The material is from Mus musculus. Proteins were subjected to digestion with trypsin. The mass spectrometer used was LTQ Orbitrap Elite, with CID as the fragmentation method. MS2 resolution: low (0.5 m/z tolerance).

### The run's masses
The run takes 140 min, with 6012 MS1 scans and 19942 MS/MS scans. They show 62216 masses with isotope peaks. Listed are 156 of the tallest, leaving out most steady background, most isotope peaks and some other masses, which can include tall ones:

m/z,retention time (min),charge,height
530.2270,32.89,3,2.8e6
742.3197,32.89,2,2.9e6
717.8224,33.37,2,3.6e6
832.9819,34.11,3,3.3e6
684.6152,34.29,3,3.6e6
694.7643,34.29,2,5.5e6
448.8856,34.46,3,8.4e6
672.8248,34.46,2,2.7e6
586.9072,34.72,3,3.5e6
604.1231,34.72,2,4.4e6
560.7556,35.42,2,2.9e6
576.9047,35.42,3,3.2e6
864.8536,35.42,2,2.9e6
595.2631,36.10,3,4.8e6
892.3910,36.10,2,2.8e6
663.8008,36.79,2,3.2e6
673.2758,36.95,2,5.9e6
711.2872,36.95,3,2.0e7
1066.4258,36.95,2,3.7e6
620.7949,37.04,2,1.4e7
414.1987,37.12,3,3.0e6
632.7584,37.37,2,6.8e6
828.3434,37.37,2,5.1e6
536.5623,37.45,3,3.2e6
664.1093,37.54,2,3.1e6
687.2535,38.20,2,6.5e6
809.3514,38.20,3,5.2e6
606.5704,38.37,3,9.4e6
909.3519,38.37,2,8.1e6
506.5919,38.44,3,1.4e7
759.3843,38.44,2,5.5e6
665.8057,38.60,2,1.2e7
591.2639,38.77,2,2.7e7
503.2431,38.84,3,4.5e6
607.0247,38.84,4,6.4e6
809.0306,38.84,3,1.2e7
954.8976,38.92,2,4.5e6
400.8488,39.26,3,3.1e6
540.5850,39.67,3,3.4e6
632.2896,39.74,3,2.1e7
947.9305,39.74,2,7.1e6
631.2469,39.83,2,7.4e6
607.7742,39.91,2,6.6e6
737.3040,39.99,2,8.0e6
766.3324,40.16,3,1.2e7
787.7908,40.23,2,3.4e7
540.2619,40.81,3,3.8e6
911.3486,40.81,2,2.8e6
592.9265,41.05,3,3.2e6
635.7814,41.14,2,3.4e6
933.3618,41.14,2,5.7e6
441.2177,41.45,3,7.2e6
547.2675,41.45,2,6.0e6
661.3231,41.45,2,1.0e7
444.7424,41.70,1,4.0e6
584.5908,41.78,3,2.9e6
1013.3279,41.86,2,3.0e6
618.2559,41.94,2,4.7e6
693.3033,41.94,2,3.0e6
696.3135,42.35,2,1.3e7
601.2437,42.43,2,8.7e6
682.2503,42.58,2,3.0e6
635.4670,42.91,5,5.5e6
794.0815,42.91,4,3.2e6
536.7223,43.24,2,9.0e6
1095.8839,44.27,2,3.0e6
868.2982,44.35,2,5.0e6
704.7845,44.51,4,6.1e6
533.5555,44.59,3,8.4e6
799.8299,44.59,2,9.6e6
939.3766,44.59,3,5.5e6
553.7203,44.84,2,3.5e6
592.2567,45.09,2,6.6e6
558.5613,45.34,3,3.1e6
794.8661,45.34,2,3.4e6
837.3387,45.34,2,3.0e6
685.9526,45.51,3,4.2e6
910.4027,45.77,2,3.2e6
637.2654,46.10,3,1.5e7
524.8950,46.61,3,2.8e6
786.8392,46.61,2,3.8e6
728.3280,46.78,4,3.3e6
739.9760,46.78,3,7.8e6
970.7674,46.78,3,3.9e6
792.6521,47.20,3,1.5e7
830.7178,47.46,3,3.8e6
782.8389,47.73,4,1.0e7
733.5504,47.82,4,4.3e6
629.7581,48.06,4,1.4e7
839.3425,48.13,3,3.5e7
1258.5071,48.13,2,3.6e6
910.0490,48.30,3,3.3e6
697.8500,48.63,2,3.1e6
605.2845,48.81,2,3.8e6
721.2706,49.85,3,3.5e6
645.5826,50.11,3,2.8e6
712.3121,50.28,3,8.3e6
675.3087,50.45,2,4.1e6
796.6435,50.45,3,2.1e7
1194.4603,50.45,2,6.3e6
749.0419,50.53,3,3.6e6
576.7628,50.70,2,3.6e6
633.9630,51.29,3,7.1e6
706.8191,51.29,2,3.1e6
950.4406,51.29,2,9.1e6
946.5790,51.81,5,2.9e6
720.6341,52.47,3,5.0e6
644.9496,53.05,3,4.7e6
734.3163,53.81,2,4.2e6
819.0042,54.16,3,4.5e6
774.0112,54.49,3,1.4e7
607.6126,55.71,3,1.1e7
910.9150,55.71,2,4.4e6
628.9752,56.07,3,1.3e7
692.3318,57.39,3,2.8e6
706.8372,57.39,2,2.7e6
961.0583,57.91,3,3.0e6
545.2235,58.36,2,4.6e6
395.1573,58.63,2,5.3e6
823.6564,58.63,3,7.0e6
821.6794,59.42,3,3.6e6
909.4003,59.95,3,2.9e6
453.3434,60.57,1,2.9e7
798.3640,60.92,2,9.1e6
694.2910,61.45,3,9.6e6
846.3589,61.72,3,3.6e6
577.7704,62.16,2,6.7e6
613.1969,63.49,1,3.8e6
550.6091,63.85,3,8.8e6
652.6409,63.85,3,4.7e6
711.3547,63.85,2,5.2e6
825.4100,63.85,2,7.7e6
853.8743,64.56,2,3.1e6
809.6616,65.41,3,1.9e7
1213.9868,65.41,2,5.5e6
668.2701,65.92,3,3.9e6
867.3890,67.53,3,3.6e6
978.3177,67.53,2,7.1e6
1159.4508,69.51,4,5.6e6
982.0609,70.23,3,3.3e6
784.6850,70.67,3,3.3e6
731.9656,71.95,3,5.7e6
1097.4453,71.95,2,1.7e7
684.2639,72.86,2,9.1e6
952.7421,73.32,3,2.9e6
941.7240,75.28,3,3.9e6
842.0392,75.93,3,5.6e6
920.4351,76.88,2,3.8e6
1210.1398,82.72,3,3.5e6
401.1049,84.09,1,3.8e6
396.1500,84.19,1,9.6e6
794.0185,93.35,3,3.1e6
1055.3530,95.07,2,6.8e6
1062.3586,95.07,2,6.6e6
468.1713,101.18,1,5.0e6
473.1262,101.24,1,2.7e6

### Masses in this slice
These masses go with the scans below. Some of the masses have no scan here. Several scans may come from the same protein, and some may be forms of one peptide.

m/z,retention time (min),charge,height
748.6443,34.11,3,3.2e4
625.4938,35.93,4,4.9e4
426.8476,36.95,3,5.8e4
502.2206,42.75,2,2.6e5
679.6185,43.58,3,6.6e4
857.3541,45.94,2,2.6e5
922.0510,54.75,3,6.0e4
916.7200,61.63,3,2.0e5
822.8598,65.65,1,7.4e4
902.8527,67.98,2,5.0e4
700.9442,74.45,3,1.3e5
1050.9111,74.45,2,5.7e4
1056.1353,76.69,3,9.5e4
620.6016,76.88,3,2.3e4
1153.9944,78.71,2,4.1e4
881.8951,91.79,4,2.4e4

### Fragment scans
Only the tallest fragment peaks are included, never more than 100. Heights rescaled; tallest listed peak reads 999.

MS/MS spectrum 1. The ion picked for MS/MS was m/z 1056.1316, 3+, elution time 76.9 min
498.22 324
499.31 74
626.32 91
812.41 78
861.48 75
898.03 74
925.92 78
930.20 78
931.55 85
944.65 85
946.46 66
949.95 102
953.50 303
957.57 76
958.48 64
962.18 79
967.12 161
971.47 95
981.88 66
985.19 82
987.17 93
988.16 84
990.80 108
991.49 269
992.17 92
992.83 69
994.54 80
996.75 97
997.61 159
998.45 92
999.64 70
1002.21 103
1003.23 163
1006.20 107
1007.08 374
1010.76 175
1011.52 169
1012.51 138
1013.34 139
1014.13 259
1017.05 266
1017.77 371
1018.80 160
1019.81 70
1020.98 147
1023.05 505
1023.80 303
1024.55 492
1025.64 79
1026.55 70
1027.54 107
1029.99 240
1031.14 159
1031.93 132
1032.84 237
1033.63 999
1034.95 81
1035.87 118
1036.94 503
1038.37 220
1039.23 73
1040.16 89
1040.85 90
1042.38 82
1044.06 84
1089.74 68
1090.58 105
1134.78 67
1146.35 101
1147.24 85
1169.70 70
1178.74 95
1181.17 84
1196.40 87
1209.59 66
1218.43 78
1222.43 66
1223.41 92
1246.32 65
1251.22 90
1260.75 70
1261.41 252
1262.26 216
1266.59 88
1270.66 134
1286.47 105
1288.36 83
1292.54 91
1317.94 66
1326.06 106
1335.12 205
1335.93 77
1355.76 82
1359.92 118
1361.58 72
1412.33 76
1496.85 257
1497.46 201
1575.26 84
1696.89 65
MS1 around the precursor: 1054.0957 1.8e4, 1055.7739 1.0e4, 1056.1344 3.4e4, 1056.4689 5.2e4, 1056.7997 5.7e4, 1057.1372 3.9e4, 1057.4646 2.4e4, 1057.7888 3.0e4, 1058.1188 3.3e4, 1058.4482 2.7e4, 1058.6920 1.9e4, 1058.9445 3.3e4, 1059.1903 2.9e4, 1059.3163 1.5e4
Best candidate: WALSTEDANASDPSAEGTAS[Phospho]PESDAQPLIR, moderate, 70%; else WALSTEDANASDPSAEGTASPES[Phospho]DAQPLIR, very weak, 10%; else another sequence or form, very weak, 20%
From: Cytospin-B (Specc1, Q5SXY1), if the peptide is right
Assignments for the first candidate: [(498.22, "y4"), (626.32, "y5"), (1292.54, "y11"), (861.48, "y16²⁺"), (953.50, "y18²⁺"), (1261.41, "b12"), (1134.78, "b22²⁺"), (1496.85, "b29²⁺"), (962.18, "y19-H3PO4²⁺"), (971.47, "b9-NH3"), (1042.38, "b10-NH3"), (1020.98, "b21-H3PO4²⁺"), (1326.06, "b26-H2O²⁺"), (1023.05, "parent-H3PO4³⁺"), (499.31, "y4+i"), (1262.26, "b12+i")]

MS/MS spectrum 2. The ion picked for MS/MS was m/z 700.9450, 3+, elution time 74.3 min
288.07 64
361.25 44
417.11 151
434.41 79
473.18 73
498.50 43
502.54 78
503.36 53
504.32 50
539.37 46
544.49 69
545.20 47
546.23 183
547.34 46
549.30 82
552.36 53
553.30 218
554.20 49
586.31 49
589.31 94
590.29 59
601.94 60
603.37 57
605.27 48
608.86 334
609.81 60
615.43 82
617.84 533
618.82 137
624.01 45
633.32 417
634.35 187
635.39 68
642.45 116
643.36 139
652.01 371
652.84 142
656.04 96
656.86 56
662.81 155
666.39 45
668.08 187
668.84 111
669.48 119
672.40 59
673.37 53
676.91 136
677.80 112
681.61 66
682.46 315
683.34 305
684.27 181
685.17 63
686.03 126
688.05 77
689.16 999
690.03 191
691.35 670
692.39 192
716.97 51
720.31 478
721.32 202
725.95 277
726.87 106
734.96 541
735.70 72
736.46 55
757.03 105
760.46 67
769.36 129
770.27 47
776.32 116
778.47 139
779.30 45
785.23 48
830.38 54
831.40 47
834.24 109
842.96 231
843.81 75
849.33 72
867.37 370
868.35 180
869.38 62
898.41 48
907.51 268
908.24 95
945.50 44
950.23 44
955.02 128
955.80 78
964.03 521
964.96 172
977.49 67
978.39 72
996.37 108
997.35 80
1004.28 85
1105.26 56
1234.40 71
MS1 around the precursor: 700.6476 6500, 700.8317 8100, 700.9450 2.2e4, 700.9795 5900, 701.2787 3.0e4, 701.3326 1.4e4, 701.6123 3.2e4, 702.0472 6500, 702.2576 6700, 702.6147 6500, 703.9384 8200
Best candidate: GHS[Phospho]PEDDWTEFSSEEIR, very strong, 99%
From: 480-kDa ankyrinG (Ank3, W6PPR4)
Assignments: [(288.07, "y2"), (417.11, "y3"), (546.23, "y4"), (633.32, "y5"), (720.31, "y6"), (867.37, "y7"), (996.37, "y8"), (549.30, "y9²⁺"), (1004.28, "b8"), (1105.26, "b9"), (553.30, "b9²⁺"), (1234.40, "b10"), (617.84, "b10²⁺"), (691.35, "b11²⁺"), (734.96, "b12²⁺"), (778.47, "b13²⁺"), (842.96, "b14²⁺"), (907.51, "b15²⁺"), (964.03, "b16²⁺"), (849.33, "y7-H2O"), (605.27, "b6-H3PO4"), (608.86, "b10-H2O²⁺"), (686.03, "b12-H3PO4²⁺"), (725.95, "b12-H2O²⁺"), (769.36, "b13-H2O²⁺"), (955.02, "b16-H2O²⁺"), (642.45, "y10²⁺ or b11-H3PO4²⁺"), (547.34, "y4+i"), (634.35, "y5+i"), (721.32, "y6+i"), (868.35, "y7+i"), (997.35, "y8+i")]

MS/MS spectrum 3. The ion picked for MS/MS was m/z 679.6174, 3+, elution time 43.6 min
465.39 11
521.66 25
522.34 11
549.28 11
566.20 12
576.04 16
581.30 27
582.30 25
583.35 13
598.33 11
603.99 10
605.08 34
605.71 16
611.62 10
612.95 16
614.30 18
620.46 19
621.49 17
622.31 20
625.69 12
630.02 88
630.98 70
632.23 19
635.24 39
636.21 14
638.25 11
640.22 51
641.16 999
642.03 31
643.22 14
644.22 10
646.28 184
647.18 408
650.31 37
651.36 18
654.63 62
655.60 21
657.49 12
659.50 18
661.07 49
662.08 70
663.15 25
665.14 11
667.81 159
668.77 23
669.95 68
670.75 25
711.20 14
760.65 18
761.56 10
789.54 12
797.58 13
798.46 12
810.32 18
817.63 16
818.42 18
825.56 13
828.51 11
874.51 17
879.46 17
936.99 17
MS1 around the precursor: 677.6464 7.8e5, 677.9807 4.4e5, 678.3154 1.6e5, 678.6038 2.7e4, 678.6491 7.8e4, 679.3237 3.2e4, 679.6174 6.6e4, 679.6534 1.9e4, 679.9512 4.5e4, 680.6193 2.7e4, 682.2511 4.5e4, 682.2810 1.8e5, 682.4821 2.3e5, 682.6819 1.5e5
Best candidate: EC[Carbamidomethyl]LGRPDS[Phospho]LNEHEGSEK, strong, 90%; else EC[Carbamidomethyl]LGRPDSLNEHEGS[Phospho]EK, very weak, 5%
From: RB1-inducible coiled-coil protein 1 (Rb1cc1, Q9ESK9)
Assignments for the first candidate: [(521.66, "y9²⁺"), (647.18, "parent-H3PO4³⁺")]

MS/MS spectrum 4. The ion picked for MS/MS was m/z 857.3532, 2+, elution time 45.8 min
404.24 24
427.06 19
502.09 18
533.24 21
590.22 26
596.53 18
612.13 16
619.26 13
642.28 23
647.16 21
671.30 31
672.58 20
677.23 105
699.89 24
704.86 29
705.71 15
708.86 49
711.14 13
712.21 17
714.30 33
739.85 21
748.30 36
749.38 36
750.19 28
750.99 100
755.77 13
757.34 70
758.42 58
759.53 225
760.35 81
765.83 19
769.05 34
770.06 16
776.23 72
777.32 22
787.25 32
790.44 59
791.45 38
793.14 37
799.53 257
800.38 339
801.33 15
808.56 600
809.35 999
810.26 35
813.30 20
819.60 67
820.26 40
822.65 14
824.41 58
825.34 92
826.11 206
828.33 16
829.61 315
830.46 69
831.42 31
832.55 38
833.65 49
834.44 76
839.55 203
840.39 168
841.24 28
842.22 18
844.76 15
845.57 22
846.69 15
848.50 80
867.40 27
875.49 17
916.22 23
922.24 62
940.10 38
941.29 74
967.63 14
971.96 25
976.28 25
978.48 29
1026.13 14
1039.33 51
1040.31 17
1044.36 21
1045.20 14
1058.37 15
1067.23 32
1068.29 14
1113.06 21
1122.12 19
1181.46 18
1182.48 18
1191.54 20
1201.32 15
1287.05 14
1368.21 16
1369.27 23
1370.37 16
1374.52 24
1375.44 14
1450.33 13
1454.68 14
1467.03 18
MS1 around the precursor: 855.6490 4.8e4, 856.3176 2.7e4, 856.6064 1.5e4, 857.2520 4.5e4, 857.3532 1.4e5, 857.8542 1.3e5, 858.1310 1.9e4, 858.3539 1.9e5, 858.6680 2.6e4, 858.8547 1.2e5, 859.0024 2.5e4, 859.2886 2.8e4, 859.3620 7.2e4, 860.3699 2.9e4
Best candidate: SLSGSTNTVS[Phospho]S[Phospho]EGVTK, very weak, 25%; else SLSGSTNT[Phospho]VSS[Phospho]EGVTK, very weak, 15%; else SLS[Phospho]GSTNTVSS[Phospho]EGVTK, very weak, 10%; else SLSGSTNTVS[Phospho]SEGVT[Phospho]K, very weak, 10%; else another sequence or form, weak, 40%
From: Syntaxin-binding protein 5-like (Stxbp5l, Q5DQR4), if the peptide is right
Assignments for the first candidate: [(867.40, "y7"), (757.34, "y14²⁺"), (647.16, "b7"), (748.30, "b8"), (808.56, "parent-H3PO4²⁺"), (848.50, "parent-H2O²⁺")]

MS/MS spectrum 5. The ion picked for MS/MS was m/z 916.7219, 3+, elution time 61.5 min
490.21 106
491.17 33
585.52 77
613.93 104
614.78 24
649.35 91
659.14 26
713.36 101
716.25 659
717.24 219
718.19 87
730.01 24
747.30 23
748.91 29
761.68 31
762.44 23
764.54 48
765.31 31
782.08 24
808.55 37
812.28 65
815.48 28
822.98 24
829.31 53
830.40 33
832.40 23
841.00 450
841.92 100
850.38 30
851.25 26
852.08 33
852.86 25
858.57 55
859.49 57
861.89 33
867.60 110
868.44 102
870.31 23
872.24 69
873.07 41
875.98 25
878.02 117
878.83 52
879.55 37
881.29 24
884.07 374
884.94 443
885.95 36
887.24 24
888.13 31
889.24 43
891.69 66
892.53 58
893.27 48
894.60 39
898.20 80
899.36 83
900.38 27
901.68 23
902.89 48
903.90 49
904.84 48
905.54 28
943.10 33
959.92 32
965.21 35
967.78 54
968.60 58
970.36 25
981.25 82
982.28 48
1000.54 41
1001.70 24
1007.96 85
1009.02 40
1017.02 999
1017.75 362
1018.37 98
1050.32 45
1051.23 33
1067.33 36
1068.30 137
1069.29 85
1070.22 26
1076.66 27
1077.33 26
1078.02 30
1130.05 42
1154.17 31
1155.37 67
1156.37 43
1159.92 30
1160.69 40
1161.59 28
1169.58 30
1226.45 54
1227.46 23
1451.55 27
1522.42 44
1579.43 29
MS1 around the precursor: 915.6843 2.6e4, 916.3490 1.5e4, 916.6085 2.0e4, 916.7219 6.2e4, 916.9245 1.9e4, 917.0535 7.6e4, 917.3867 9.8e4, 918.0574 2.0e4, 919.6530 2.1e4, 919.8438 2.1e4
Best candidate: DGEQS[Phospho]PSEASPSAQAGPENIPEPMSR, very strong, 98%
From: Trafficking protein particle complex subunit 12 (Trappc12, Q8K2L8)
Assignments: [(490.21, "y4"), (716.25, "y6"), (829.31, "y7"), (1226.45, "y11"), (649.35, "y12²⁺"), (713.36, "y13²⁺"), (748.91, "y14²⁺"), (841.00, "y16²⁺"), (981.25, "b9"), (1068.30, "b10"), (1451.55, "b14"), (1522.42, "b15"), (1579.43, "b16"), (1017.02, "b20²⁺"), (970.36, "b10-H3PO4"), (1050.32, "b10-H2O"), (1007.96, "b20-H2O²⁺"), (884.07, "parent-H3PO4³⁺"), (491.17, "y4+i"), (717.24, "y6+i"), (830.40, "y7+i"), (982.28, "b9+i"), (1069.29, "b10+i"), (1227.46, "y11+i")]

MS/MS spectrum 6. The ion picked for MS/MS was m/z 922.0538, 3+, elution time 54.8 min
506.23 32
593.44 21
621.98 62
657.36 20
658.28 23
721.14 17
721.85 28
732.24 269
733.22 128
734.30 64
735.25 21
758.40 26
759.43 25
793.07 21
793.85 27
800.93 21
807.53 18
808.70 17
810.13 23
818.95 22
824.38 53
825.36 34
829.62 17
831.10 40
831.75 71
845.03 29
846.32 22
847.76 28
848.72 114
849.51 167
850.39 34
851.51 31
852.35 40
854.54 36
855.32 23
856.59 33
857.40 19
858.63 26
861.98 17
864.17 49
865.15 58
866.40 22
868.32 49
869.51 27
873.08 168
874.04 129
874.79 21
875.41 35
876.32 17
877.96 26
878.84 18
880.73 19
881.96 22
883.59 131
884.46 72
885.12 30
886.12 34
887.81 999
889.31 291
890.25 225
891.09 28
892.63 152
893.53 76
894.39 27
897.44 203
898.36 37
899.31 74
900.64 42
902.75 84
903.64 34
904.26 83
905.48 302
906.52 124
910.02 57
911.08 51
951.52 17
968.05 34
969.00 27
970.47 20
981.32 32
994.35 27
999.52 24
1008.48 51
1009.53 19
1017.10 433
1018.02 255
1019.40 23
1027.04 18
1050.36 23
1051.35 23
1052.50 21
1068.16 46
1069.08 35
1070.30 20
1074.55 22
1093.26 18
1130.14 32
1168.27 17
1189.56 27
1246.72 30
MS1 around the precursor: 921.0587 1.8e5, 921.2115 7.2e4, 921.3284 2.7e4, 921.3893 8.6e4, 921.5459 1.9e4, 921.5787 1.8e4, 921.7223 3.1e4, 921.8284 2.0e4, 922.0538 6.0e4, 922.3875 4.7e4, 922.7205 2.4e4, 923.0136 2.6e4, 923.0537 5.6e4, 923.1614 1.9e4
Relative to scan 5, the neutral mass is about 16.00 Da heavier. The peaks in common include scan 5's b9 and b20²⁺. Shifted by that mass, divided by the ion's charge: that scan's y4 to 506.23, y6 to 732.24, y16²⁺ to 848.72.
Best candidate: DGEQS[Phospho]PSEASPSAQAGPENIPEPM[Oxidation]SR, moderate, 70%; else DGEQSPS[Phospho]EASPSAQAGPENIPEPM[Oxidation]SR, very weak, 15%
From: Trafficking protein particle complex subunit 12 (Trappc12, Q8K2L8)
Assignments for the first candidate: [(506.23, "y4"), (732.24, "y6"), (848.72, "y16²⁺"), (892.63, "y17²⁺"), (981.32, "b9"), (1017.10, "b20²⁺"), (883.59, "y17-H2O²⁺ or b9-H3PO4"), (889.31, "parent-H3PO4³⁺"), (733.22, "y6+i")]

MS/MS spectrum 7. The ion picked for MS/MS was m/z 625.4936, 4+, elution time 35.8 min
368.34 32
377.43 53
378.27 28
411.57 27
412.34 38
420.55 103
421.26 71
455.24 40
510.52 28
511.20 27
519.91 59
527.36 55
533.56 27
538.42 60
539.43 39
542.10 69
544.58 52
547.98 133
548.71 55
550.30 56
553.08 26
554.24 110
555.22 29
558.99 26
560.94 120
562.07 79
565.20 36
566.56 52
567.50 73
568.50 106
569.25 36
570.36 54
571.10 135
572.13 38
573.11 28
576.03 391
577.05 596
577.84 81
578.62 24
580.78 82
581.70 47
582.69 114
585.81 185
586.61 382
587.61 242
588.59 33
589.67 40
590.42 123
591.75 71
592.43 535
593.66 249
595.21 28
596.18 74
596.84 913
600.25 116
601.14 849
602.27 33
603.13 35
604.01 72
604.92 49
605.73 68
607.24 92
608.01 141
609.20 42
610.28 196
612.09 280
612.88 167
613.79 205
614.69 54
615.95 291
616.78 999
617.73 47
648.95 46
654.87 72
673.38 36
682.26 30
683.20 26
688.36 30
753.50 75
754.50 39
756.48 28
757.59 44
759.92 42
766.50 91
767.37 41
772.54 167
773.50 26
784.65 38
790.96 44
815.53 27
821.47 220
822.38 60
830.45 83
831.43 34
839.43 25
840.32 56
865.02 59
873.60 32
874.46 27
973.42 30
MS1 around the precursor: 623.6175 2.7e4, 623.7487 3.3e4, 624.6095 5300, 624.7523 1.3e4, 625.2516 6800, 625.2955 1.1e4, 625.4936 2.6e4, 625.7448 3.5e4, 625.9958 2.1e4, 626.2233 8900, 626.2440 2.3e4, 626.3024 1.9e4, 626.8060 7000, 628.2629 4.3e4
Best candidate: unidentified

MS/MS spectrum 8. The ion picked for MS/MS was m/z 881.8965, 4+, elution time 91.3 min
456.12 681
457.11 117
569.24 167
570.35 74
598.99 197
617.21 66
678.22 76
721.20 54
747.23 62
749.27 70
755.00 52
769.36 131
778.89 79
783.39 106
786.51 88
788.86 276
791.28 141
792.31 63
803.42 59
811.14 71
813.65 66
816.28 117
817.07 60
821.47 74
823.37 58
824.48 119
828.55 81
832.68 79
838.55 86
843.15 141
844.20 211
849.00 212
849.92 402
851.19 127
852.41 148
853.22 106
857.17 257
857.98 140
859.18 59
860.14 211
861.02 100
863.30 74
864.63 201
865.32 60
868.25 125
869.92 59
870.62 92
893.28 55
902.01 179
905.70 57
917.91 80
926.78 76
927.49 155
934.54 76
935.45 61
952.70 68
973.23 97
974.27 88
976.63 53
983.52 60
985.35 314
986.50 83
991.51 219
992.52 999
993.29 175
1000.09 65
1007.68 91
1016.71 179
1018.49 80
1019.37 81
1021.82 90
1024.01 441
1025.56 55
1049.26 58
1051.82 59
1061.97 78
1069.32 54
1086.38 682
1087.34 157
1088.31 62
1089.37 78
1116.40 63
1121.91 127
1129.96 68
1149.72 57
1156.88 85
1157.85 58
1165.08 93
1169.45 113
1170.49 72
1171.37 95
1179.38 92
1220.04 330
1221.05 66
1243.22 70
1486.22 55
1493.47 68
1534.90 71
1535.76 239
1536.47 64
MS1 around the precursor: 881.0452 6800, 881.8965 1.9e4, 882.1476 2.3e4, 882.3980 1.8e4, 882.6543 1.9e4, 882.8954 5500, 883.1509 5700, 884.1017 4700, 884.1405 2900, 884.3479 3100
Best candidate: LQC[Carbamidomethyl]DVEDIIT[Phospho]PEPETS[Phospho]PPFPDLSSQLPPSR, moderate, 65%; else LQC[Carbamidomethyl]DVEDIIT[Phospho]PEPET[Phospho]SPPFPDLSSQLPPSR, very weak, 20%; else another sequence or form, very weak, 15%
From: Syntaxin-binding protein 5-like (Stxbp5l, Q5DQR4), if the peptide is right
Assignments for the first candidate: [(456.12, "y4"), (569.24, "y5"), (769.36, "y14²⁺"), (1016.71, "y18²⁺"), (1220.04, "y21²⁺"), (860.14, "b7"), (973.23, "b8"), (1086.38, "b9"), (1493.47, "b12"), (1165.08, "b19²⁺"), (843.15, "b7-NH3"), (1169.45, "b10-H3PO4"), (902.01, "b15-H2O²⁺"), (985.35, "b16-H2O²⁺"), (1486.22, "b26-H3PO4²⁺"), (598.99, "y11²⁺ or b5-NH3"), (457.11, "y4+i"), (570.35, "y5+i"), (861.02, "b7+i"), (1087.34, "b9+i"), (1170.49, "b10-H3PO4+i")]

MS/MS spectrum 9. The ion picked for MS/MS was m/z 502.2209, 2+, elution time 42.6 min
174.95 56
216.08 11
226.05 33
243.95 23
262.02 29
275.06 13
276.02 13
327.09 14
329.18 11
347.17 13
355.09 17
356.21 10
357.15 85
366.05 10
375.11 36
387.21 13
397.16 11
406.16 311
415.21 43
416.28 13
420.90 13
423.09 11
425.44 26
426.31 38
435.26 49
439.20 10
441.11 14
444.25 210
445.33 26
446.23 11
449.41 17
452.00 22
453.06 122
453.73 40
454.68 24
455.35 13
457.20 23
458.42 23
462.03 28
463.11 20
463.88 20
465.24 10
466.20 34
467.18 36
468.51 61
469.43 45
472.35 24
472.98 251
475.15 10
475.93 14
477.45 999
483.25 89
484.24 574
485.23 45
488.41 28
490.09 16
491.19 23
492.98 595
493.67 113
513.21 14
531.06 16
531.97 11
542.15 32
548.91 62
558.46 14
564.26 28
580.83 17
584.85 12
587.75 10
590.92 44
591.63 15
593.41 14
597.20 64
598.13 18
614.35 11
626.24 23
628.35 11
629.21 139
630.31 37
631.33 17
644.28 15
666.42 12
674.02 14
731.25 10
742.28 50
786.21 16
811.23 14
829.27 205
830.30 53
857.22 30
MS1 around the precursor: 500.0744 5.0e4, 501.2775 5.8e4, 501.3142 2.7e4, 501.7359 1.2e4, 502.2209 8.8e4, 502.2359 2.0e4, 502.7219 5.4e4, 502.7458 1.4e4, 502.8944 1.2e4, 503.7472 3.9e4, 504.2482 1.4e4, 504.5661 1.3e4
Best candidate: SSS[Phospho]ISSIDK, strong, 85%; else SSSISS[Phospho]IDK, very weak, 10%
From: Syntaxin-binding protein 5-like (Stxbp5l, Q5DQR4)
Assignments for the first candidate: [(262.02, "y2"), (375.11, "y3"), (462.03, "y4"), (829.27, "y7"), (174.95, "b2"), (542.15, "b5"), (629.21, "b6"), (742.28, "b7"), (857.22, "b8"), (406.16, "y7-H2O²⁺"), (357.15, "b4-H3PO4 or y3-H2O"), (444.25, "b5-H3PO4 or y4-H2O"), (453.06, "parent-H3PO4²⁺"), (492.98, "parent-H2O²⁺"), (630.31, "b6+i"), (830.30, "y7+i")]

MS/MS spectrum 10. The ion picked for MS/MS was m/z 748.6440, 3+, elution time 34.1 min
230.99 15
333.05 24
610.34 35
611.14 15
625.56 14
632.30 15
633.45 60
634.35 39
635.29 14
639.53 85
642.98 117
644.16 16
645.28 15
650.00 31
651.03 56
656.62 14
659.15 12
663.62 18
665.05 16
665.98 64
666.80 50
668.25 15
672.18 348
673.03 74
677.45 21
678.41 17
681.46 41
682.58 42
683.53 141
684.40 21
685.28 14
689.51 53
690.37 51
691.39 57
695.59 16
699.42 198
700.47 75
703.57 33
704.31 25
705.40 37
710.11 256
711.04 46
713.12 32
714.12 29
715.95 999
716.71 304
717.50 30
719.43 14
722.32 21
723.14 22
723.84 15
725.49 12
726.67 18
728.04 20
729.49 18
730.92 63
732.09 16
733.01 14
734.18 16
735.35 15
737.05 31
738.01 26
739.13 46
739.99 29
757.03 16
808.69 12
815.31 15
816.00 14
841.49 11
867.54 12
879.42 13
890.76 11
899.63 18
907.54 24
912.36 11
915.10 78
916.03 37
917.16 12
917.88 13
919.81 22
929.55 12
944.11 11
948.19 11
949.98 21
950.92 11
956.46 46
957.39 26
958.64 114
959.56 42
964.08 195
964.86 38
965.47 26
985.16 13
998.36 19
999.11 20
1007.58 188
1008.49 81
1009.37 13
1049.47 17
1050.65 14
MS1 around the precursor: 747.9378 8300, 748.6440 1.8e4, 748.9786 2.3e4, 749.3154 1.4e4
Best candidate: TESPAEGKEQEEKS[Phospho]GEDGEK, moderate, 80%; else TES[Phospho]PAEGKEQEEKSGEDGEK, very weak, 15%
From: Matrin-3 (Matr3, Q8K310)
Assignments for the first candidate: [(333.05, "y3"), (964.08, "y17²⁺"), (642.98, "y17³⁺"), (1007.58, "y18²⁺"), (722.32, "b13²⁺"), (956.46, "b17²⁺"), (958.64, "y18-H3PO4²⁺"), (639.53, "y18-H3PO4³⁺"), (907.54, "b17-H3PO4²⁺"), (672.18, "b7 or y18³⁺"), (715.95, "parent-H3PO4³⁺")]

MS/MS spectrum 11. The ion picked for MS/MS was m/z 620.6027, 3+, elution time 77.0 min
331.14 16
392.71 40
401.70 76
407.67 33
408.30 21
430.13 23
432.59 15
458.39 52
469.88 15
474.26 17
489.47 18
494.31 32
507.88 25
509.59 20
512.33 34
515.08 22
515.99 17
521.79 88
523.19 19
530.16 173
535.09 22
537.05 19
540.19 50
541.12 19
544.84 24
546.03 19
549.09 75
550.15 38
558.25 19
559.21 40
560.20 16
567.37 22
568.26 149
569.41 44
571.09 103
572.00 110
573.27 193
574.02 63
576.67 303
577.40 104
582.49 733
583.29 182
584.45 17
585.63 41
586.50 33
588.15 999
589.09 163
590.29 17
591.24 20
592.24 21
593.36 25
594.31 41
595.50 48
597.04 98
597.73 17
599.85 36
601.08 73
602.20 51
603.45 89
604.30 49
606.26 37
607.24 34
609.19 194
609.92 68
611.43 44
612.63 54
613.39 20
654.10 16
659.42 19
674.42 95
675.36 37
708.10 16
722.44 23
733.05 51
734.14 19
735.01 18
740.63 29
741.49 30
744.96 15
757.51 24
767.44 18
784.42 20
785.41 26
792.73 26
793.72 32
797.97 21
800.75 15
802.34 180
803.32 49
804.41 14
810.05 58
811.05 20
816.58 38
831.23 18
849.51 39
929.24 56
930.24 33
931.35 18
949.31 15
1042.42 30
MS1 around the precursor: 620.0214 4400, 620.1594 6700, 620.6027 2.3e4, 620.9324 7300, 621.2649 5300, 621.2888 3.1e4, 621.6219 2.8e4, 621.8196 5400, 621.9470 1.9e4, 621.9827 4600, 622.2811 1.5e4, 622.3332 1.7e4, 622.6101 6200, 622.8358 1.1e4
Best candidate: YADGT[Phospho]IDVEEVTENPK, very weak, 25%; else YADGTIDVEEVT[Phospho]ENPK, very weak, 5%; else another sequence or form, moderate, 70%
From: Insulin-like growth factor 1 receptor (Igf1r, Q60751), if the peptide is right
Assignments for the first candidate: [(603.45, "b6-H3PO4")]

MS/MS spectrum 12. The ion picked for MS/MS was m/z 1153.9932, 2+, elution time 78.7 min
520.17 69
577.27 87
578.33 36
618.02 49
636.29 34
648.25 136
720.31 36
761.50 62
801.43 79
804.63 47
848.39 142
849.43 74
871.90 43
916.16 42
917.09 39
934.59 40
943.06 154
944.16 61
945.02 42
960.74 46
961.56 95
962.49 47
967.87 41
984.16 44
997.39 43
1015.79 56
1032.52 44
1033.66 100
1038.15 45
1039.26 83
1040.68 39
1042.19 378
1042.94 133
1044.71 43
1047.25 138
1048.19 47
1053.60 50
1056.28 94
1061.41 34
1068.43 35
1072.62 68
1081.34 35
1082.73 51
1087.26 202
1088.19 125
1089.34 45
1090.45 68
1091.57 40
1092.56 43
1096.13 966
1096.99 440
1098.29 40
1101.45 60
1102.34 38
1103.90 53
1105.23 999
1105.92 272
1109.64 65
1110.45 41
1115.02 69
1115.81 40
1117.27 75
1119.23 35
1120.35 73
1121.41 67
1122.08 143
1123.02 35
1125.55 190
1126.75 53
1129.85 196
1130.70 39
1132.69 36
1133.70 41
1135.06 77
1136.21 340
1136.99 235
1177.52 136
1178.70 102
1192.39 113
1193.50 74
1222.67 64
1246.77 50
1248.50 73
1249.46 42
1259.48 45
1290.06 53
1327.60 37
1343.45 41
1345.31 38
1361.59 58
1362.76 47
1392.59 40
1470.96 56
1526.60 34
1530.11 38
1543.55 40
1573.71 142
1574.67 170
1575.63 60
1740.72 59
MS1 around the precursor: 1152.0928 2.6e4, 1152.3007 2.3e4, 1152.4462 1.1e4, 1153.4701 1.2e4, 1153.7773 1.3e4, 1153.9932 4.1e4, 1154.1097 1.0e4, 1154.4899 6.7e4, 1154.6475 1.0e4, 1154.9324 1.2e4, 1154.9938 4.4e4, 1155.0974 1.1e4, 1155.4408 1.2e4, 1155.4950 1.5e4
Best candidate: GS[Phospho]PTGSS[Phospho]PNNASELSLASLTEK, weak, 60%; else GS[Phospho]PTGS[Phospho]SPNNASELSLASLTEK, very weak, 15%; else GSPT[Phospho]GSS[Phospho]PNNASELSLASLTEK, very weak, 10%; else GSPTGS[Phospho]S[Phospho]PNNASELSLASLTEK, very weak, 5%
From: Cytospin-B (Specc1, Q5SXY1)
Assignments for the first candidate: [(577.27, "y5"), (648.25, "y6"), (761.50, "y7"), (848.39, "y8"), (961.56, "y9"), (1090.45, "y10"), (1177.52, "y11"), (1573.71, "y15"), (1740.72, "y16"), (943.06, "y18²⁺"), (1125.55, "y21²⁺"), (1119.23, "b12-H3PO4"), (1361.59, "b14-H3PO4"), (1042.19, "b10-NH3 or y20²⁺"), (1105.23, "parent-H3PO4²⁺"), (578.33, "y5+i"), (849.43, "y8+i"), (962.49, "y9+i"), (1091.57, "y10+i"), (1178.70, "y11+i"), (1574.67, "y15+i")]

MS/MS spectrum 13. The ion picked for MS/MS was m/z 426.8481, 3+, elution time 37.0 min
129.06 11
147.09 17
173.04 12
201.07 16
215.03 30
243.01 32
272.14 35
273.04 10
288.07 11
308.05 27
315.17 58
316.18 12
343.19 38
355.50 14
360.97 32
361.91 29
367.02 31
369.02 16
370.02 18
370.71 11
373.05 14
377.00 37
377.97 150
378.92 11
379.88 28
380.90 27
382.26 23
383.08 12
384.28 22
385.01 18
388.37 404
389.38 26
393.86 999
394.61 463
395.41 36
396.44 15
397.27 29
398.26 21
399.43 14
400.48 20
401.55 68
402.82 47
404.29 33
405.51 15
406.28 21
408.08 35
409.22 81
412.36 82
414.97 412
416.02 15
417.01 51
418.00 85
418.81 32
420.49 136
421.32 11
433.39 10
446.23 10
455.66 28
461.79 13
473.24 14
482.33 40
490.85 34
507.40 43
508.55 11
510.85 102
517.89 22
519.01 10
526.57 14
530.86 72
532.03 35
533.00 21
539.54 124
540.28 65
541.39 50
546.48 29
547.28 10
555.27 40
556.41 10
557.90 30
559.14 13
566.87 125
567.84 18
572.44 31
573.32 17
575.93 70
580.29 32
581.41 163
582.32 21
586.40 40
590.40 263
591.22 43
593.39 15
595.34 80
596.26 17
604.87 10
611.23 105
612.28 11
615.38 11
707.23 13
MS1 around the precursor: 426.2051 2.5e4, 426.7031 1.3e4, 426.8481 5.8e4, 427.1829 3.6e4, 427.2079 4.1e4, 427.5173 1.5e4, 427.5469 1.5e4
Best candidate: AEDSATYYC[Carbamidomethyl]AK, strong, 90%
From: VH coding region (A2NU21)
Assignments: [(377.97, "y3"), (539.54, "y9²⁺"), (566.87, "b10²⁺"), (595.34, "y10-H2O²⁺"), (378.92, "y3+i")]

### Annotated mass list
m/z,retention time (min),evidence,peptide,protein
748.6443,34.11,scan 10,TESPAEGKEQEEKS[Phospho]GEDGEK (site uncertain),Matr3
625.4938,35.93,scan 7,unknown,-
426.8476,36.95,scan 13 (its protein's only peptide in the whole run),AEDSATYYC[Carbamidomethyl]AK,VH coding region (A2NU21) (rests on one peptide)
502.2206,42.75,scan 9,SSS[Phospho]ISSIDK (site uncertain),Stxbp5l
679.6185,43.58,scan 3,EC[Carbamidomethyl]LGRPDS[Phospho]LNEHEGSEK (site uncertain),Rb1cc1
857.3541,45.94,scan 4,SLSGSTNTVS[Phospho]S[Phospho]EGVTK (only a guess),"Stxbp5l, if the peptide is right"
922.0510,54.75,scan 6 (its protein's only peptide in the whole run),DGEQS[Phospho]PSEASPSAQAGPENIPEPM[Oxidation]SR (site uncertain),Trappc12 (rests on one peptide)
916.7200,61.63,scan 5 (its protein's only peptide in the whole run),DGEQS[Phospho]PSEASPSAQAGPENIPEPMSR,Trappc12 (rests on one peptide)
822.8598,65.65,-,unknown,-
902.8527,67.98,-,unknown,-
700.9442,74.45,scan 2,GHS[Phospho]PEDDWTEFSSEEIR,Ank3
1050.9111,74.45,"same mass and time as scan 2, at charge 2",GHS[Phospho]PEDDWTEFSSEEIR,Ank3
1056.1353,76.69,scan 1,WALSTEDANASDPSAEGTAS[Phospho]PESDAQPLIR (uncertain),"Specc1, if the peptide is right"
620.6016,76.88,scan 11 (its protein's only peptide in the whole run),YADGT[Phospho]IDVEEVTENPK (only a guess),"Igf1r, if the peptide is right (rests on one peptide)"
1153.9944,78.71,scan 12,GS[Phospho]PTGSS[Phospho]PNNASELSLASLTEK (site uncertain),Specc1
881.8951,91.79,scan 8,LQC[Carbamidomethyl]DVEDIIT[Phospho]PEPETS[Phospho]PPFPDLSSQLPPSR (uncertain),"Stxbp5l, if the peptide is right"